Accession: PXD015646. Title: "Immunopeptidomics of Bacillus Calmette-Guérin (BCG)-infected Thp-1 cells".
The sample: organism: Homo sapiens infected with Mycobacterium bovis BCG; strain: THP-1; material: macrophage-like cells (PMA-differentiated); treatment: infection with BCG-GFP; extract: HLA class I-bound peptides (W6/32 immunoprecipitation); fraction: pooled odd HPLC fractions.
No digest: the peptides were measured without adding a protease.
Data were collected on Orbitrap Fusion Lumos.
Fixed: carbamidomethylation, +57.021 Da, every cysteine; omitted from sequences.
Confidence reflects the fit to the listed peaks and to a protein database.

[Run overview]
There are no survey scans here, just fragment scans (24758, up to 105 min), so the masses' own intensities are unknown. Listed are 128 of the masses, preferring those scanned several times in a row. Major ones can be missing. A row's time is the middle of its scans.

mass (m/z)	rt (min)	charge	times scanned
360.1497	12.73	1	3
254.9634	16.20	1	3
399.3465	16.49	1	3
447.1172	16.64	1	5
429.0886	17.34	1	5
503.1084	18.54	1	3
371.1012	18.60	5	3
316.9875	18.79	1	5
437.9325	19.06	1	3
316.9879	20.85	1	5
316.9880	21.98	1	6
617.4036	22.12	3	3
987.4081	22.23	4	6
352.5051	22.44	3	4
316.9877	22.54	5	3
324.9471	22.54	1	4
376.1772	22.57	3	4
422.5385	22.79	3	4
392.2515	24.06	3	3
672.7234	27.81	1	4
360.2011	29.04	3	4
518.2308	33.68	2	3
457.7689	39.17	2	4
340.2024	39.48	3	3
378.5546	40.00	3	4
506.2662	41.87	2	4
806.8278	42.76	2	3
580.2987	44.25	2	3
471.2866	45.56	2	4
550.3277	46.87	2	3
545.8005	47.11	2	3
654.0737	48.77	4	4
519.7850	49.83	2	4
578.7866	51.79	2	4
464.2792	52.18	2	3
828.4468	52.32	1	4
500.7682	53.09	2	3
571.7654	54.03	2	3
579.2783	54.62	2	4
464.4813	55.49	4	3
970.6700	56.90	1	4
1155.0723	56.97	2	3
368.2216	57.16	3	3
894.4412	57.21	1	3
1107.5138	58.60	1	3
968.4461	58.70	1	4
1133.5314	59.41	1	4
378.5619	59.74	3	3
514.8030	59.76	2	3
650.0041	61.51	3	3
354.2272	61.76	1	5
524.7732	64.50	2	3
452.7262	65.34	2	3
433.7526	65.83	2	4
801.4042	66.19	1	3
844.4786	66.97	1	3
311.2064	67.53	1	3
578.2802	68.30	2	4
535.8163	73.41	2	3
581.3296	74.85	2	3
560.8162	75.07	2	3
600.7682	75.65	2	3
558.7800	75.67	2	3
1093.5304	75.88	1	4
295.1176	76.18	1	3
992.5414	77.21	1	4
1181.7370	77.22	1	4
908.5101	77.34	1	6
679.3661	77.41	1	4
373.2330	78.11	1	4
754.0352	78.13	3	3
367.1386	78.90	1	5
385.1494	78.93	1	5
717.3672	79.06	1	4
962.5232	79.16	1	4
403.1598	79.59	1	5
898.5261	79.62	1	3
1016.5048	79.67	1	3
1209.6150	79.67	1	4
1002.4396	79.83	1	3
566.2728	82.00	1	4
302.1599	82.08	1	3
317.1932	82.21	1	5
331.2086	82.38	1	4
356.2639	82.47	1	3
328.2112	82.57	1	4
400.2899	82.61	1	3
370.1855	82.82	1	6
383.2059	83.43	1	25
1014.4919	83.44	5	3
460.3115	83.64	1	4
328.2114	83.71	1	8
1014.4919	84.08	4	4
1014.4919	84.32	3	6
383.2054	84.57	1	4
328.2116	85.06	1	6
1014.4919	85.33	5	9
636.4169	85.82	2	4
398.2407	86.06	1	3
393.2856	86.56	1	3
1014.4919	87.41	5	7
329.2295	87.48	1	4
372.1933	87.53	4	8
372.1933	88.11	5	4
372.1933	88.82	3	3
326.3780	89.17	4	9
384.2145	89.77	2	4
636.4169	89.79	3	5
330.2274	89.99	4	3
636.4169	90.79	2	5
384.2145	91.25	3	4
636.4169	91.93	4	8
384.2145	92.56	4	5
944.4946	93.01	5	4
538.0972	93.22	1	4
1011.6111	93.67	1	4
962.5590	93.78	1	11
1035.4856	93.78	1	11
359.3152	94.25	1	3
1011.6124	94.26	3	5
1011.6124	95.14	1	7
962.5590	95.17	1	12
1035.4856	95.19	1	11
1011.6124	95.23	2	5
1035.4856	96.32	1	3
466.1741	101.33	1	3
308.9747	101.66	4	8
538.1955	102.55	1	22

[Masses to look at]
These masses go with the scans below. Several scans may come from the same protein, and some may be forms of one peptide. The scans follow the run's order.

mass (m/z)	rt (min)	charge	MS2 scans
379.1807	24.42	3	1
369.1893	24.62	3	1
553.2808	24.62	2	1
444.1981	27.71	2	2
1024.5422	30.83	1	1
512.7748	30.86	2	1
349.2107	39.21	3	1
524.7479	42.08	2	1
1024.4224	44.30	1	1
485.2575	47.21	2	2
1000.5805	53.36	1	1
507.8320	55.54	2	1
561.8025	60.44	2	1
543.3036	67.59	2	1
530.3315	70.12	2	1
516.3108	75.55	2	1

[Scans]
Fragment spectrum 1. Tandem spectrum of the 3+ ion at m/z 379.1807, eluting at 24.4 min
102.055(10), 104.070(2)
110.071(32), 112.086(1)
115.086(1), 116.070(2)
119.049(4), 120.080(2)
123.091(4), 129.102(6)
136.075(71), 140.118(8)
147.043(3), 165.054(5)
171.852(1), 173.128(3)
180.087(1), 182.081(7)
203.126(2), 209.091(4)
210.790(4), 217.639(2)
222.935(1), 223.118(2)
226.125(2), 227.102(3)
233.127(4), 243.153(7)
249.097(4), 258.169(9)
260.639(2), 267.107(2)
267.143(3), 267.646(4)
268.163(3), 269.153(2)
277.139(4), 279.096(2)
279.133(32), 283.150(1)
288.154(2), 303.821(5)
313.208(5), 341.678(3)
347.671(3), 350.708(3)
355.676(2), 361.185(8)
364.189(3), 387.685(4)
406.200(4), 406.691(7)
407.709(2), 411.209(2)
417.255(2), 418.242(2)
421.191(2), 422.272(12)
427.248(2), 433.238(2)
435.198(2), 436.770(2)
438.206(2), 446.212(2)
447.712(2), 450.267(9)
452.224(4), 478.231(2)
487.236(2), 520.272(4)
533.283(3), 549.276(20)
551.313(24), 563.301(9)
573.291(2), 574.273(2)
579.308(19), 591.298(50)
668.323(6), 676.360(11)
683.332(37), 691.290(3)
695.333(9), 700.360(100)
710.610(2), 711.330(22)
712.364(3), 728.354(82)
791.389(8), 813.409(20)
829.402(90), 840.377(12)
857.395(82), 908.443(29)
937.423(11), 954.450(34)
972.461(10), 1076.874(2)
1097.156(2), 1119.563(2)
Interpretation: YDRRHEPY
ID confidence: 99%
Fragment matches:
102.055,Imm-E
110.071,Imm-H
112.086,Imm-R-NH3
136.075,Imm-Y
182.081,y1
209.091,int EP-H2O
227.102,int EP
249.097,int HE-H2O
267.107,int HE
279.096,b2
279.133,y2
313.208,int RR
355.676,b5-H2O++
435.198,b3
450.267,int RRH
563.301,a4
573.291,b4-H2O
574.273,b4-NH3
579.308,int RRHE
591.298,b4
700.360,a5
711.330,b5-NH3
728.354,b5
829.402,a6
840.377,b6-NH3
857.395,b6
937.423,b7-NH3
954.450,b7
972.461,y7

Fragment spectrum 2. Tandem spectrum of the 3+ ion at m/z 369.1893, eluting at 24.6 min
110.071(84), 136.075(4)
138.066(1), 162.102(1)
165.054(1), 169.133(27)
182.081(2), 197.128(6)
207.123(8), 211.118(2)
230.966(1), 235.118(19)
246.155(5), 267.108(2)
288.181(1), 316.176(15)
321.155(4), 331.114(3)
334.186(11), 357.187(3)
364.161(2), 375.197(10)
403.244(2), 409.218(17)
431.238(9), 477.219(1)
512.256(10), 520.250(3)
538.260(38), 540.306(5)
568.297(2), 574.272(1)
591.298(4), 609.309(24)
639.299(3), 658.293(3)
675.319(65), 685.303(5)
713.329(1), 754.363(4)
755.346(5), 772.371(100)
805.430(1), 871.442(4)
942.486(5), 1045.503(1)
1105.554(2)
Interpretation: HPVPHEARY
ID confidence: 99%
Fragment matches:
110.071,Imm-H
136.075,Imm-Y
169.133,int PV-CO
182.081,y1
197.128,int PV
207.123,a2
235.118,b2
267.108,int HE
316.176,b3-H2O
321.155,y2-NH3
334.186,b3
357.187,int EAR
364.161,int PHE
403.244,a4
409.218,y3
431.238,b4
520.250,y4-H2O
538.260,y4
540.306,a5
568.297,b5
591.298,int PHEAR
658.293,y5-NH3
675.319,y5
754.363,y6-H2O
755.346,y6-NH3
772.371,y6
871.442,y7
1105.554,parent

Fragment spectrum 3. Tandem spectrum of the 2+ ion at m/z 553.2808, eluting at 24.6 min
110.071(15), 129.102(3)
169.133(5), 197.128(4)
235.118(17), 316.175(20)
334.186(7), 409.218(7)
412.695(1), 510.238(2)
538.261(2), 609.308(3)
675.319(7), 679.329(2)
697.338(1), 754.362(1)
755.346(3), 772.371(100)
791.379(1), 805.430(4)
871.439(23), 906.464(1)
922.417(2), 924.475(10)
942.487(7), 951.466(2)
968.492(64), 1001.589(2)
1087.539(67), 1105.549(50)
Same neutral mass as scan 2, in a different charge state and at about the same time. Recurring here: that scan's b2, b3, y3, y4, y5, y6 and y7.
Interpretation: HPVPHEARY
ID confidence: 99%
Fragment matches:
110.071,Imm-H
169.133,int PV-CO
197.128,int PV
235.118,b2
316.175,b3-H2O
334.186,b3
409.218,y3
538.261,y4
675.319,y5
679.329,b6-H2O
697.338,b6
754.362,y6-H2O
755.346,y6-NH3
772.371,y6
871.439,y7
906.464,b8-H2O
924.475,b8
951.466,y8-NH3
968.492,y8
1105.549,parent

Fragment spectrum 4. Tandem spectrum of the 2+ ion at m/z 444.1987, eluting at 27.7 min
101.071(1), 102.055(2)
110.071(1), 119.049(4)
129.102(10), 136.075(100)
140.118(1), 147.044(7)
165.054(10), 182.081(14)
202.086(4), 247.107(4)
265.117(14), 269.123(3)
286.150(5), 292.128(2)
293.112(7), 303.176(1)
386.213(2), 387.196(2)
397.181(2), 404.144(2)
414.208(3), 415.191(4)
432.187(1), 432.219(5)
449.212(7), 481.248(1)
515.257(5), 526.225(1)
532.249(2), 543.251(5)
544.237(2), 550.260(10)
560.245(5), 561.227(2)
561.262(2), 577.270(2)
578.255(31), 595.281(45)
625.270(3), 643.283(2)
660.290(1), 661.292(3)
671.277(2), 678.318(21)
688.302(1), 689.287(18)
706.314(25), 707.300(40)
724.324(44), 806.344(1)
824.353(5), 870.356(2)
Interpretation: unassigned

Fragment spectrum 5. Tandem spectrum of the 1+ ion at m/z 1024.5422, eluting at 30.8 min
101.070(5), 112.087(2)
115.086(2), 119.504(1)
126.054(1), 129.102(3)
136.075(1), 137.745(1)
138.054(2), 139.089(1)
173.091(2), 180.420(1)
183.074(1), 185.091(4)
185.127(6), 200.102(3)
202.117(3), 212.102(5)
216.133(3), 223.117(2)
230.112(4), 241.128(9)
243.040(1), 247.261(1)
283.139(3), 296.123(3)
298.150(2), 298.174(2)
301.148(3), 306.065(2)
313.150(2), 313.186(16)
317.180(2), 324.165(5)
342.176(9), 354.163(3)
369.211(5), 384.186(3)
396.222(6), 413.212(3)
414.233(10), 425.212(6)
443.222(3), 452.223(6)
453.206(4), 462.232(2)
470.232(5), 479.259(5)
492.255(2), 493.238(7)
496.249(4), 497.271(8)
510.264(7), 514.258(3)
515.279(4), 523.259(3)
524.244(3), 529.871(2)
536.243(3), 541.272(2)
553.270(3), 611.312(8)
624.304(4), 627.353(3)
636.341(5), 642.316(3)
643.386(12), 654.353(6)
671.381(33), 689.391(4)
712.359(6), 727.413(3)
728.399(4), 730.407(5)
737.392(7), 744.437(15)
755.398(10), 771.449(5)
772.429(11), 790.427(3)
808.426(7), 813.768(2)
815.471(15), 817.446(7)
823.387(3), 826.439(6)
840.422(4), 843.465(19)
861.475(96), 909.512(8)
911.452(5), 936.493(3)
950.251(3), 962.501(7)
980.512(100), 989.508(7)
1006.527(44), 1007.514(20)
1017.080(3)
Interpretation: LAQTTRTAY
ID confidence: 99%
Fragment matches:
101.070,Imm-Q
112.087,Imm-R-NH3
136.075,Imm-Y
185.127,b2
283.139,int AQT-H2O
301.148,int AQT
313.186,b3
354.163,y3
396.222,b4-H2O
414.233,b4
492.255,y4-H2O
493.238,y4-NH3
497.271,b5-H2O
510.264,y4
515.279,b5
611.312,y5
643.386,a6
654.353,b6-NH3
671.381,b6
712.359,y6
744.437,a7
755.398,b7-NH3
772.429,b7
815.471,a8
823.387,y7-NH3
826.439,b8-NH3
840.422,y7
843.465,b8
911.452,y8
1006.527,parent-H2O
1007.514,parent-NH3

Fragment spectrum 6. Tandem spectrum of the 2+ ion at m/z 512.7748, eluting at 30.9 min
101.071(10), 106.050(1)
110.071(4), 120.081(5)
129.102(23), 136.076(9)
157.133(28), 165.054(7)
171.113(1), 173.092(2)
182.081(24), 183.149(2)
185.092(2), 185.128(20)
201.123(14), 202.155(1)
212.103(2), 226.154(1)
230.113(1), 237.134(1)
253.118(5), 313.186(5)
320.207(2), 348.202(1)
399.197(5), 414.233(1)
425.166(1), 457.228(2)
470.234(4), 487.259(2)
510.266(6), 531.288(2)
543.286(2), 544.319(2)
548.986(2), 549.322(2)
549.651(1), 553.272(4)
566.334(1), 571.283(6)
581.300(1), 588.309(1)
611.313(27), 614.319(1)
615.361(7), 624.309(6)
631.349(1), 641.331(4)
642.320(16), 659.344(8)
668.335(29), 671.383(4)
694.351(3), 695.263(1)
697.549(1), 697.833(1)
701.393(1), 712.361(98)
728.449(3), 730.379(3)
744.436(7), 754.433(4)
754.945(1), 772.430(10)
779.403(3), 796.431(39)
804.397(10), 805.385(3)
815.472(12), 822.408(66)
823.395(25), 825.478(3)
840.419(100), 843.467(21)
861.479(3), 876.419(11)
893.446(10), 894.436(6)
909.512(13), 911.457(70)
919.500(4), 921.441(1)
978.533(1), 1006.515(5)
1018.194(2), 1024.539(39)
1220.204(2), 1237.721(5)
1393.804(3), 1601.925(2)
The same neutral mass as scan 5, at another charge and at about the same time. The peaks in common include scan 5's b6, b7, b8, y4, y5, y6, y7 and y8.
Interpretation: LAQTTRTAY
ID confidence: 99%
Fragment matches:
101.071,Imm-Q
136.076,Imm-Y
157.133,a2
173.092,int TA
182.081,y1
185.128,b2
212.103,int QT-H2O
230.113,int QT
253.118,y2
313.186,b3
414.233,b4
487.259,int QTTR
510.266,y4
611.313,y5
671.383,b6
694.351,y6-H2O
712.361,y6
744.436,a7
772.430,b7
815.472,a8
822.408,y7-H2O
823.395,y7-NH3
840.419,y7
843.467,b8
893.446,y8-H2O
894.436,y8-NH3
911.457,y8
1024.539,parent

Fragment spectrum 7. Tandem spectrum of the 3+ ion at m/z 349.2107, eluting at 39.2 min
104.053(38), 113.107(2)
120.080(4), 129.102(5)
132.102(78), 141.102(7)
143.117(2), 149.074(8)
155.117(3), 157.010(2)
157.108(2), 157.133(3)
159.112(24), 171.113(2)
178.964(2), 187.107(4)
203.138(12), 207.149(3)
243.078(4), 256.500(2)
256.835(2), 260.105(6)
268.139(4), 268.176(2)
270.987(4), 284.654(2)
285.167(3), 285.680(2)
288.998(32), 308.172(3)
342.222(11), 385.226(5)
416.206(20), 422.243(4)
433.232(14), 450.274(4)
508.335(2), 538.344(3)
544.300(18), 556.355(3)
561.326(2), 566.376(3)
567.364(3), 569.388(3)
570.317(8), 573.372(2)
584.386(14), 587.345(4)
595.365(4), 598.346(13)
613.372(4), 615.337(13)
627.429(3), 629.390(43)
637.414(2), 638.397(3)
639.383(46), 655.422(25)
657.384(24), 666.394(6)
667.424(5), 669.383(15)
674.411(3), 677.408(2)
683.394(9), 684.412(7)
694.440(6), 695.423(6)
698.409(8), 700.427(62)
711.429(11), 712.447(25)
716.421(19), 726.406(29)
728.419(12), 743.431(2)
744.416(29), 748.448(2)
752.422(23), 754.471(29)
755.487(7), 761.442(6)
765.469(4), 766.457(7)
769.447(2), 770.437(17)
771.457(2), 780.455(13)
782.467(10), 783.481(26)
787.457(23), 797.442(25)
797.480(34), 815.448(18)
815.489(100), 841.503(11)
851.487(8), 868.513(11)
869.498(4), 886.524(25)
Interpretation: MQRKLSVAL
ID confidence: 95%
Fragment matches:
104.053,Imm-M
132.102,y1
203.138,y2
243.078,b2-NH3
260.105,b2
416.206,b3
422.243,b7++
544.300,b4
629.390,a5
657.384,b5
716.421,a6
726.406,b6-H2O
744.416,b6

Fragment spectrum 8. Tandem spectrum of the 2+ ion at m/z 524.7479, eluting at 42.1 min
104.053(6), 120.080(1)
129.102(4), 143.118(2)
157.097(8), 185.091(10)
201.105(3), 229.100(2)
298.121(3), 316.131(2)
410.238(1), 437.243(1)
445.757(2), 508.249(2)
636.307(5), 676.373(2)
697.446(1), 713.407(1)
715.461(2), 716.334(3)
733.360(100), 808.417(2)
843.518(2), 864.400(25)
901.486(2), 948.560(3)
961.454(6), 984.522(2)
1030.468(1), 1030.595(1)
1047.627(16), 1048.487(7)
Interpretation: SPMPQERGF
ID confidence: 99%
Fragment matches:
104.053,Imm-M
120.080,Imm-F
157.097,a2
185.091,b2
201.105,int PM-CO
229.100,int PM
298.121,b3-H2O
316.131,b3
508.249,y4
636.307,y5
716.334,y6-NH3
733.360,y6
864.400,y7
961.454,y8
1048.487,parent

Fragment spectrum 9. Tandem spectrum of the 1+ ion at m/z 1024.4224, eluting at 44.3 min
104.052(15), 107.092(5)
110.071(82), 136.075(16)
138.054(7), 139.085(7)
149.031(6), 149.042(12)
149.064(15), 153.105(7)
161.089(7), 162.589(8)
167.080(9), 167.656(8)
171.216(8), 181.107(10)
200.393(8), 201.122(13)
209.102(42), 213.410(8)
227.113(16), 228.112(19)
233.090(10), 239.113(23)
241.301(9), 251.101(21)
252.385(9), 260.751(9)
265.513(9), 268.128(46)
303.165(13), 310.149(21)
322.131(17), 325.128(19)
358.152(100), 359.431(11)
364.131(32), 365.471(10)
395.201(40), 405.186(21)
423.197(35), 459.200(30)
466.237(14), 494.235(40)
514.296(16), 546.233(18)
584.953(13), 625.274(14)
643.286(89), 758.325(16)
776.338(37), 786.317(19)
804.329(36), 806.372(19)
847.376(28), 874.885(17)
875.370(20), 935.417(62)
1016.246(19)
Interpretation: YSMPSTHAM
ID confidence: 99%
Fragment matches:
104.052,Imm-M
110.071,Imm-H
136.075,Imm-Y
251.101,b2
310.149,int THA
358.152,y3
423.197,int PSTH
459.200,y4
494.235,int PSTHA
546.233,y5
625.274,y6-H2O
643.286,y6
776.338,a7
786.317,b7-H2O
804.329,b7
847.376,a8
875.370,b8

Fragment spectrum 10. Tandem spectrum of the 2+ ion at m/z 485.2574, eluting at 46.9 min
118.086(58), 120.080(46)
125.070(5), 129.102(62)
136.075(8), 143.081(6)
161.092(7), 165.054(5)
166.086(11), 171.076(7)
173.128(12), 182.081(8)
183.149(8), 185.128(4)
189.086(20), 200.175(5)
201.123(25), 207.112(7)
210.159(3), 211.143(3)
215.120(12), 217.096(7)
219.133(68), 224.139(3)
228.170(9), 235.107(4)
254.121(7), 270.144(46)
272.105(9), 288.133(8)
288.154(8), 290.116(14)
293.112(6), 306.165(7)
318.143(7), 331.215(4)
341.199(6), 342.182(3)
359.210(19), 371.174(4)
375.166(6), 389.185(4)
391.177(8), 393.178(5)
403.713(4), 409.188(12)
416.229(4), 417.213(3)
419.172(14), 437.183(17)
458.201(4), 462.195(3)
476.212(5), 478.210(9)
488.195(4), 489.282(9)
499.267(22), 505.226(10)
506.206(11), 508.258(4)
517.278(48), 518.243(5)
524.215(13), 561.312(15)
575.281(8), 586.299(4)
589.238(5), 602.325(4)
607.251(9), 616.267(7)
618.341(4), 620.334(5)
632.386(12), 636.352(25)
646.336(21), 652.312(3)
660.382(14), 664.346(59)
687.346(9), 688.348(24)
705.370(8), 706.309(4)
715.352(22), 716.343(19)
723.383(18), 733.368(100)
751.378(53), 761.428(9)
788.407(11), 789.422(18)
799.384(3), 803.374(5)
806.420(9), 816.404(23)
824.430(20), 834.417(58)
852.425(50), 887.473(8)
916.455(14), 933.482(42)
Interpretation: KVMGTFSTV
ID confidence: 99%
Fragment matches:
118.086,y1
120.080,Imm-F
161.092,int ST-CO
171.076,int ST-H2O
189.086,int ST
200.175,a2
201.123,y2-H2O
207.112,int FS-CO
210.159,b2-H2O
211.143,b2-NH3
217.096,int FS-H2O
219.133,y2
228.170,b2
235.107,int FS
272.105,int MGT-H2O
288.154,y3-H2O
290.116,int MGT
306.165,y3
331.215,a3
341.199,b3-H2O
342.182,b3-NH3
359.210,b3
389.185,int VMGT
393.178,int GTFS
416.229,b4
437.183,int MGTF
489.282,a5
499.267,b5-H2O
517.278,b5
636.352,a6
646.336,b6-H2O
664.346,b6
723.383,a7
733.368,b7-H2O
751.378,b7
824.430,a8
834.417,b8-H2O
852.425,b8

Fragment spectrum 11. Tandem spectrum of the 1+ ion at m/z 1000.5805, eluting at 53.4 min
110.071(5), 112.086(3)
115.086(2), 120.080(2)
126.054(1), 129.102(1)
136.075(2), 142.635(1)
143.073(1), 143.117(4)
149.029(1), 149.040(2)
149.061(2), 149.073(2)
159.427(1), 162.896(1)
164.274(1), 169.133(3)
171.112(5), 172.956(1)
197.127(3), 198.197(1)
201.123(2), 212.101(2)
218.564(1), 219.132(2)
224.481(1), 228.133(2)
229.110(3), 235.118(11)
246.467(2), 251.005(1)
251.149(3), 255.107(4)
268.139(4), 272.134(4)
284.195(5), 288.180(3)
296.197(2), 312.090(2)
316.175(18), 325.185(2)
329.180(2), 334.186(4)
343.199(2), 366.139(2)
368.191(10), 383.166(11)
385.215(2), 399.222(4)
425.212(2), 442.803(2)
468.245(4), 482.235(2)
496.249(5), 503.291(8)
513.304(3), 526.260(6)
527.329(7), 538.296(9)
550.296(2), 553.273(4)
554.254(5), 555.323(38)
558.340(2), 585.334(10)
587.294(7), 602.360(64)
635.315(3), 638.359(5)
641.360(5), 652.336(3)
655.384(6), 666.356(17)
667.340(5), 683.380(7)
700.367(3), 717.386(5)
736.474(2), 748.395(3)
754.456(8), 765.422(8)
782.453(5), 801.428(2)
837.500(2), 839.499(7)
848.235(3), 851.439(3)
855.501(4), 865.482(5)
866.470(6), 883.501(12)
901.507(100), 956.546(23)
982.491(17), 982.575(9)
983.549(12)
Interpretation: GLIDRQVTV
ID confidence: 99%
Fragment matches:
112.086,Imm-R-NH3
143.117,a2
171.112,b2
201.123,y2-H2O
219.132,y2
284.195,b3
329.180,int QVT
385.215,int IDR
399.222,b4
527.329,a5
538.296,b5-NH3
555.323,b5
585.334,y5-NH3
602.360,y5
655.384,a6
666.356,b6-NH3
683.380,b6
717.386,y6
754.456,a7
765.422,b7-NH3
782.453,b7
855.501,a8
865.482,b8-H2O
866.470,b8-NH3
883.501,b8
983.549,parent-NH3

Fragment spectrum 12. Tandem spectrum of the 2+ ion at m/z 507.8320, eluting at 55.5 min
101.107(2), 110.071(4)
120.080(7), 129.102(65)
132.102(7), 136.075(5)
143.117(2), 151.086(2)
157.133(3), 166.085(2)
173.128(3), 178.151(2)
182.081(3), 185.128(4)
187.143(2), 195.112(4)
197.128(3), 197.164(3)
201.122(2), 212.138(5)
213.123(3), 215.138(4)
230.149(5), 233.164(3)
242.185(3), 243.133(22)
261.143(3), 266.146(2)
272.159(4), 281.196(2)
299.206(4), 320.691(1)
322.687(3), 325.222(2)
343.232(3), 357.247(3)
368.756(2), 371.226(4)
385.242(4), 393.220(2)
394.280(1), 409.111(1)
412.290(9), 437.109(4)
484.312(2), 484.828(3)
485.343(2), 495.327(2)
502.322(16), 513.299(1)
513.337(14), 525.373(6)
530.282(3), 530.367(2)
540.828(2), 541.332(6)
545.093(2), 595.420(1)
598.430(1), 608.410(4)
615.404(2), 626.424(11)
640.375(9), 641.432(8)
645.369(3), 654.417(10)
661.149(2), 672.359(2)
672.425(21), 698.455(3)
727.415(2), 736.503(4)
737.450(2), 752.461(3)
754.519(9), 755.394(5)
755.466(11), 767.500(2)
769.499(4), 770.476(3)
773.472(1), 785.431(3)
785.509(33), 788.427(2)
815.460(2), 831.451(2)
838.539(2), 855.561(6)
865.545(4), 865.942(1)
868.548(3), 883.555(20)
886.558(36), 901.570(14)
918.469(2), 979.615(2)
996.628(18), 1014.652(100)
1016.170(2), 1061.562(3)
Interpretation: KTLGIKLEL
ID confidence: 99%
Fragment matches:
101.107,a1
132.102,y1
212.138,b2-H2O
213.123,b2-NH3
230.149,b2
243.133,y2-H2O
261.143,y2
272.159,int TLG
299.206,int GIK
325.222,b3-H2O
343.232,b3
368.756,b7-H2O++
371.226,int KLE
385.242,int TLGI
412.290,int LGIK
484.312,y4-H2O
485.343,a5
495.327,b5-H2O
502.322,y4
513.337,b5
615.404,y5
641.432,b6
654.417,y6-H2O
672.425,y6
736.503,b7-H2O
754.519,b7
767.500,y7-H2O
785.509,y7
855.561,a8
865.545,b8-H2O
868.548,y8-H2O
883.555,b8
886.558,y8
1014.652,parent

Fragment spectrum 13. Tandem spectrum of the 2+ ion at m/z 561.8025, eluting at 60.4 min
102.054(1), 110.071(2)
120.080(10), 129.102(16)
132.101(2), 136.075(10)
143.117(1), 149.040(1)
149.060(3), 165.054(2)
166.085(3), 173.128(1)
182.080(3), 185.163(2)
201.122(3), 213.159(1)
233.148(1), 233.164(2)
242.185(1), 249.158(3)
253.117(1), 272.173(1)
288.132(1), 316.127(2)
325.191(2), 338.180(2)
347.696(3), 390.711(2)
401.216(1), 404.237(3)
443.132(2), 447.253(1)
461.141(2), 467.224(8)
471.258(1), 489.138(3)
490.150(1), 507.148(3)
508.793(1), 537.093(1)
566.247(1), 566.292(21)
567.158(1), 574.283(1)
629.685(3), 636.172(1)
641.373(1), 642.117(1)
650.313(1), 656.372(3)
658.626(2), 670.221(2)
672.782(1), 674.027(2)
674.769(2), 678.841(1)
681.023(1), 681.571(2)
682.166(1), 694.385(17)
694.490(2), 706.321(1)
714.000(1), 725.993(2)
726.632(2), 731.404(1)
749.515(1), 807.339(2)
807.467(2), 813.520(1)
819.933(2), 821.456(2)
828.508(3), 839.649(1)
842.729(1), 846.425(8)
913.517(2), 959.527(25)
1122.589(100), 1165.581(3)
Interpretation: (-17.03)-QGFLKVERY
ID confidence: 99%
Fragment matches:
102.054,Imm-E
120.080,Imm-F
136.075,Imm-Y
182.080,y1
288.132,a3
316.127,b3
338.180,y2
347.696,y5++
404.237,y6++
467.224,y3
471.258,b8++
566.292,y4
656.372,b6
694.385,y5
807.467,y6
1122.589,parent

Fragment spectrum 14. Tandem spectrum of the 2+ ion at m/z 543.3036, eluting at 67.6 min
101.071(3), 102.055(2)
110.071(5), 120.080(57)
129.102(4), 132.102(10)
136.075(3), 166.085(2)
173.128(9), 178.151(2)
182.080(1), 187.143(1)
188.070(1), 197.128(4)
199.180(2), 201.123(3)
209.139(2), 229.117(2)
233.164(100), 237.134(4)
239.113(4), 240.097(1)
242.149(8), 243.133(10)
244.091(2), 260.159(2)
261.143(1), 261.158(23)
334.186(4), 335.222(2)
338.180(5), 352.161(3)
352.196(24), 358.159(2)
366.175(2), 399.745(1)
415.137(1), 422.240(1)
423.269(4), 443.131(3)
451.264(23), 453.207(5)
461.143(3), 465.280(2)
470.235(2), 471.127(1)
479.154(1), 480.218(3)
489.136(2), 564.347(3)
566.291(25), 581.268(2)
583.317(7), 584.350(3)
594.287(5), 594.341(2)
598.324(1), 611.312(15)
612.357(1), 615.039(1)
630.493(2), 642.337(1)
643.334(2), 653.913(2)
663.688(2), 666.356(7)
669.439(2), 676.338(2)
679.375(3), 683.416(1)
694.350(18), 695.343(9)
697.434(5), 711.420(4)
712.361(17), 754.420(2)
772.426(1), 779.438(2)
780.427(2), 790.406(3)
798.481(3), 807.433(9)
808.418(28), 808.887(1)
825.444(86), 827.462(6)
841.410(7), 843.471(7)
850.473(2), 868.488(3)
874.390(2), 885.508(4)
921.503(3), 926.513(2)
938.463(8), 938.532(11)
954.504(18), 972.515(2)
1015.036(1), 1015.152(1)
Interpretation: FILTHVDQL
ID confidence: 99%
Fragment matches:
101.071,Imm-Q
110.071,Imm-H
120.080,Imm-F
132.102,y1
209.139,int HV-CO
233.164,a2
237.134,int HV
239.113,int TH
242.149,y2-H2O
243.133,y2-NH3
244.091,int DQ
260.159,y2
261.158,b2
334.186,int LTH-H2O
338.180,int THV
352.161,int HVD
352.196,int LTH
358.159,y3-NH3
451.264,int LTHV
453.207,int THVD
465.280,int ILTH
480.218,int HVDQ
584.350,a5
594.287,y5-NH3
594.341,b5-H2O
611.312,y5
612.357,b5
694.350,y6-H2O
695.343,y6-NH3
711.420,b6
712.361,y6
807.433,y7-H2O
808.418,y7-NH3
825.444,y7
921.503,y8-NH3
926.513,a8
938.532,y8
954.504,b8

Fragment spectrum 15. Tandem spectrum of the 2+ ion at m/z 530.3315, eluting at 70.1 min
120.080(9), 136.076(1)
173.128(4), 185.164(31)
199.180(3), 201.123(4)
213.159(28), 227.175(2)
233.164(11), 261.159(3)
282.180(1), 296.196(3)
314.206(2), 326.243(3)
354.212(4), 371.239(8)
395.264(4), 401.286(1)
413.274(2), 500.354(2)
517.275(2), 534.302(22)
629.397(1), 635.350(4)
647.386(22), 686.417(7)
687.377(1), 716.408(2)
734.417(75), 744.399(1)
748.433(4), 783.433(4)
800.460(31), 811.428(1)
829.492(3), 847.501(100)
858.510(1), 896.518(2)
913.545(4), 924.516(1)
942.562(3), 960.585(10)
Interpretation: VLLSIYPRV
ID confidence: 99%
Fragment matches:
136.076,Imm-Y
173.128,int LS-CO
185.164,a2
199.180,int LL-CO
201.123,int LS
213.159,b2
227.175,int LL
296.196,int LLS-H2O
314.206,int LLS
326.243,b3
354.212,y3-NH3
371.239,y3
395.264,b4-H2O
413.274,b4
517.275,y4-NH3
534.302,y4
647.386,y5
716.408,y6-H2O
734.417,y6
829.492,y7-H2O
847.501,y7
960.585,y8
Further peaks fit a co-eluting peptide: FLNGEVIRL, charge 2, m/z 530.81; its peaks: b2 261.159, y3 401.286, y4 500.354, y5 629.397, y6 686.417, y7 800.460, y8 913.545

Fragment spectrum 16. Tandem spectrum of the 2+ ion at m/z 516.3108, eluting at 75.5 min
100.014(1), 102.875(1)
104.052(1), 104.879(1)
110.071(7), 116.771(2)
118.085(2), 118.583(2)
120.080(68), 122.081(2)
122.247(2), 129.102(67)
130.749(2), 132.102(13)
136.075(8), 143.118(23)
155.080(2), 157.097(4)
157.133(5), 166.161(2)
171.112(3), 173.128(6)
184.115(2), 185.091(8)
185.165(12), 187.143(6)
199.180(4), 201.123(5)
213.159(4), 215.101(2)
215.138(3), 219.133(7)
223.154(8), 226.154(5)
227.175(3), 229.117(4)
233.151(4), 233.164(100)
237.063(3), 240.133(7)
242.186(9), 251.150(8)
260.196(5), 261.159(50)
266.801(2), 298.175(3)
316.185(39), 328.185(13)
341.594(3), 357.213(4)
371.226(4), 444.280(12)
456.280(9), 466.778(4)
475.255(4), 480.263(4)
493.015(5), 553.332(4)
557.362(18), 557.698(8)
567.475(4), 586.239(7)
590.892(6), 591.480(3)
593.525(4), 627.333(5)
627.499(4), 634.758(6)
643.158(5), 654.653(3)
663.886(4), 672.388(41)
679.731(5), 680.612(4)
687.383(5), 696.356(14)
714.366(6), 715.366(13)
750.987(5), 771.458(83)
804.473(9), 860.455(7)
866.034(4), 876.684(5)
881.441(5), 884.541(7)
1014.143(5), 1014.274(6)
Interpretation: FLVDIKPSL
ID confidence: 99%
Fragment matches:
120.080,Imm-F
132.102,y1
157.097,int PS-CO
185.091,int PS
185.165,int LV-CO
201.123,y2-H2O
213.159,int LV
215.101,int VD
219.133,y2
226.154,int KP
229.117,int DI
233.164,a2
242.186,int IK
261.159,b2
298.175,y3-H2O
316.185,y3
328.185,y6-NH3++
357.213,int DIK
444.280,y4
456.280,int VDIK
475.255,b4
557.362,y5
672.388,y6
771.458,y7
884.541,y8

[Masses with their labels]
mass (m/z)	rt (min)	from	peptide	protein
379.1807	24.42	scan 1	YDRRHEPY	ARID1B
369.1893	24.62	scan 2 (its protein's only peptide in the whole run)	HPVPHEARY	YTHDC1 (rests on one peptide)
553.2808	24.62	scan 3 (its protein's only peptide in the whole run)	HPVPHEARY	YTHDC1 (rests on one peptide)
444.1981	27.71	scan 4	unknown	-
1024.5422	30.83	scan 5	LAQTTRTAY	CCT8
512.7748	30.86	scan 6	LAQTTRTAY	CCT8
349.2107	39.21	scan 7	MQRKLSVAL	ABCA1 (or a close relative)
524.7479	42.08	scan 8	SPMPQERGF	ARID1B
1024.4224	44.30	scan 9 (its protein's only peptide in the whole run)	YSMPSTHAM	SGPP1 (rests on one peptide)
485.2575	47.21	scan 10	KVMGTFSTV	SRPRA
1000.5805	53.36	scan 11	GLIDRQVTV	MACF1
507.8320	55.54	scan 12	KTLGIKLEL	MACF1
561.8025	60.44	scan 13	(-17.03)-QGFLKVERY	FBXO28
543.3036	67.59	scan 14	FILTHVDQL	ARHGAP30
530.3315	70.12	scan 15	VLLSIYPRV	TAP1
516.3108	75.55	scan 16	FLVDIKPSL	COASY

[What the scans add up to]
- Scans 1 and 8: 2 peptides of AT-rich interactive domain-containing protein 1B (ARID1B, Q8NFD5, Homo sapiens). These scans cover residues 854-862 and 1405-1412 of its 2319 residues.
- Scans 11 and 12: 2 peptides of Microtubule-actin cross-linking factor 1, isoforms 1/2/3/4/5 (MACF1, Q9UPN3, Homo sapiens). These scans cover residues 1760-1768 and 2210-2218 of its 7388 residues.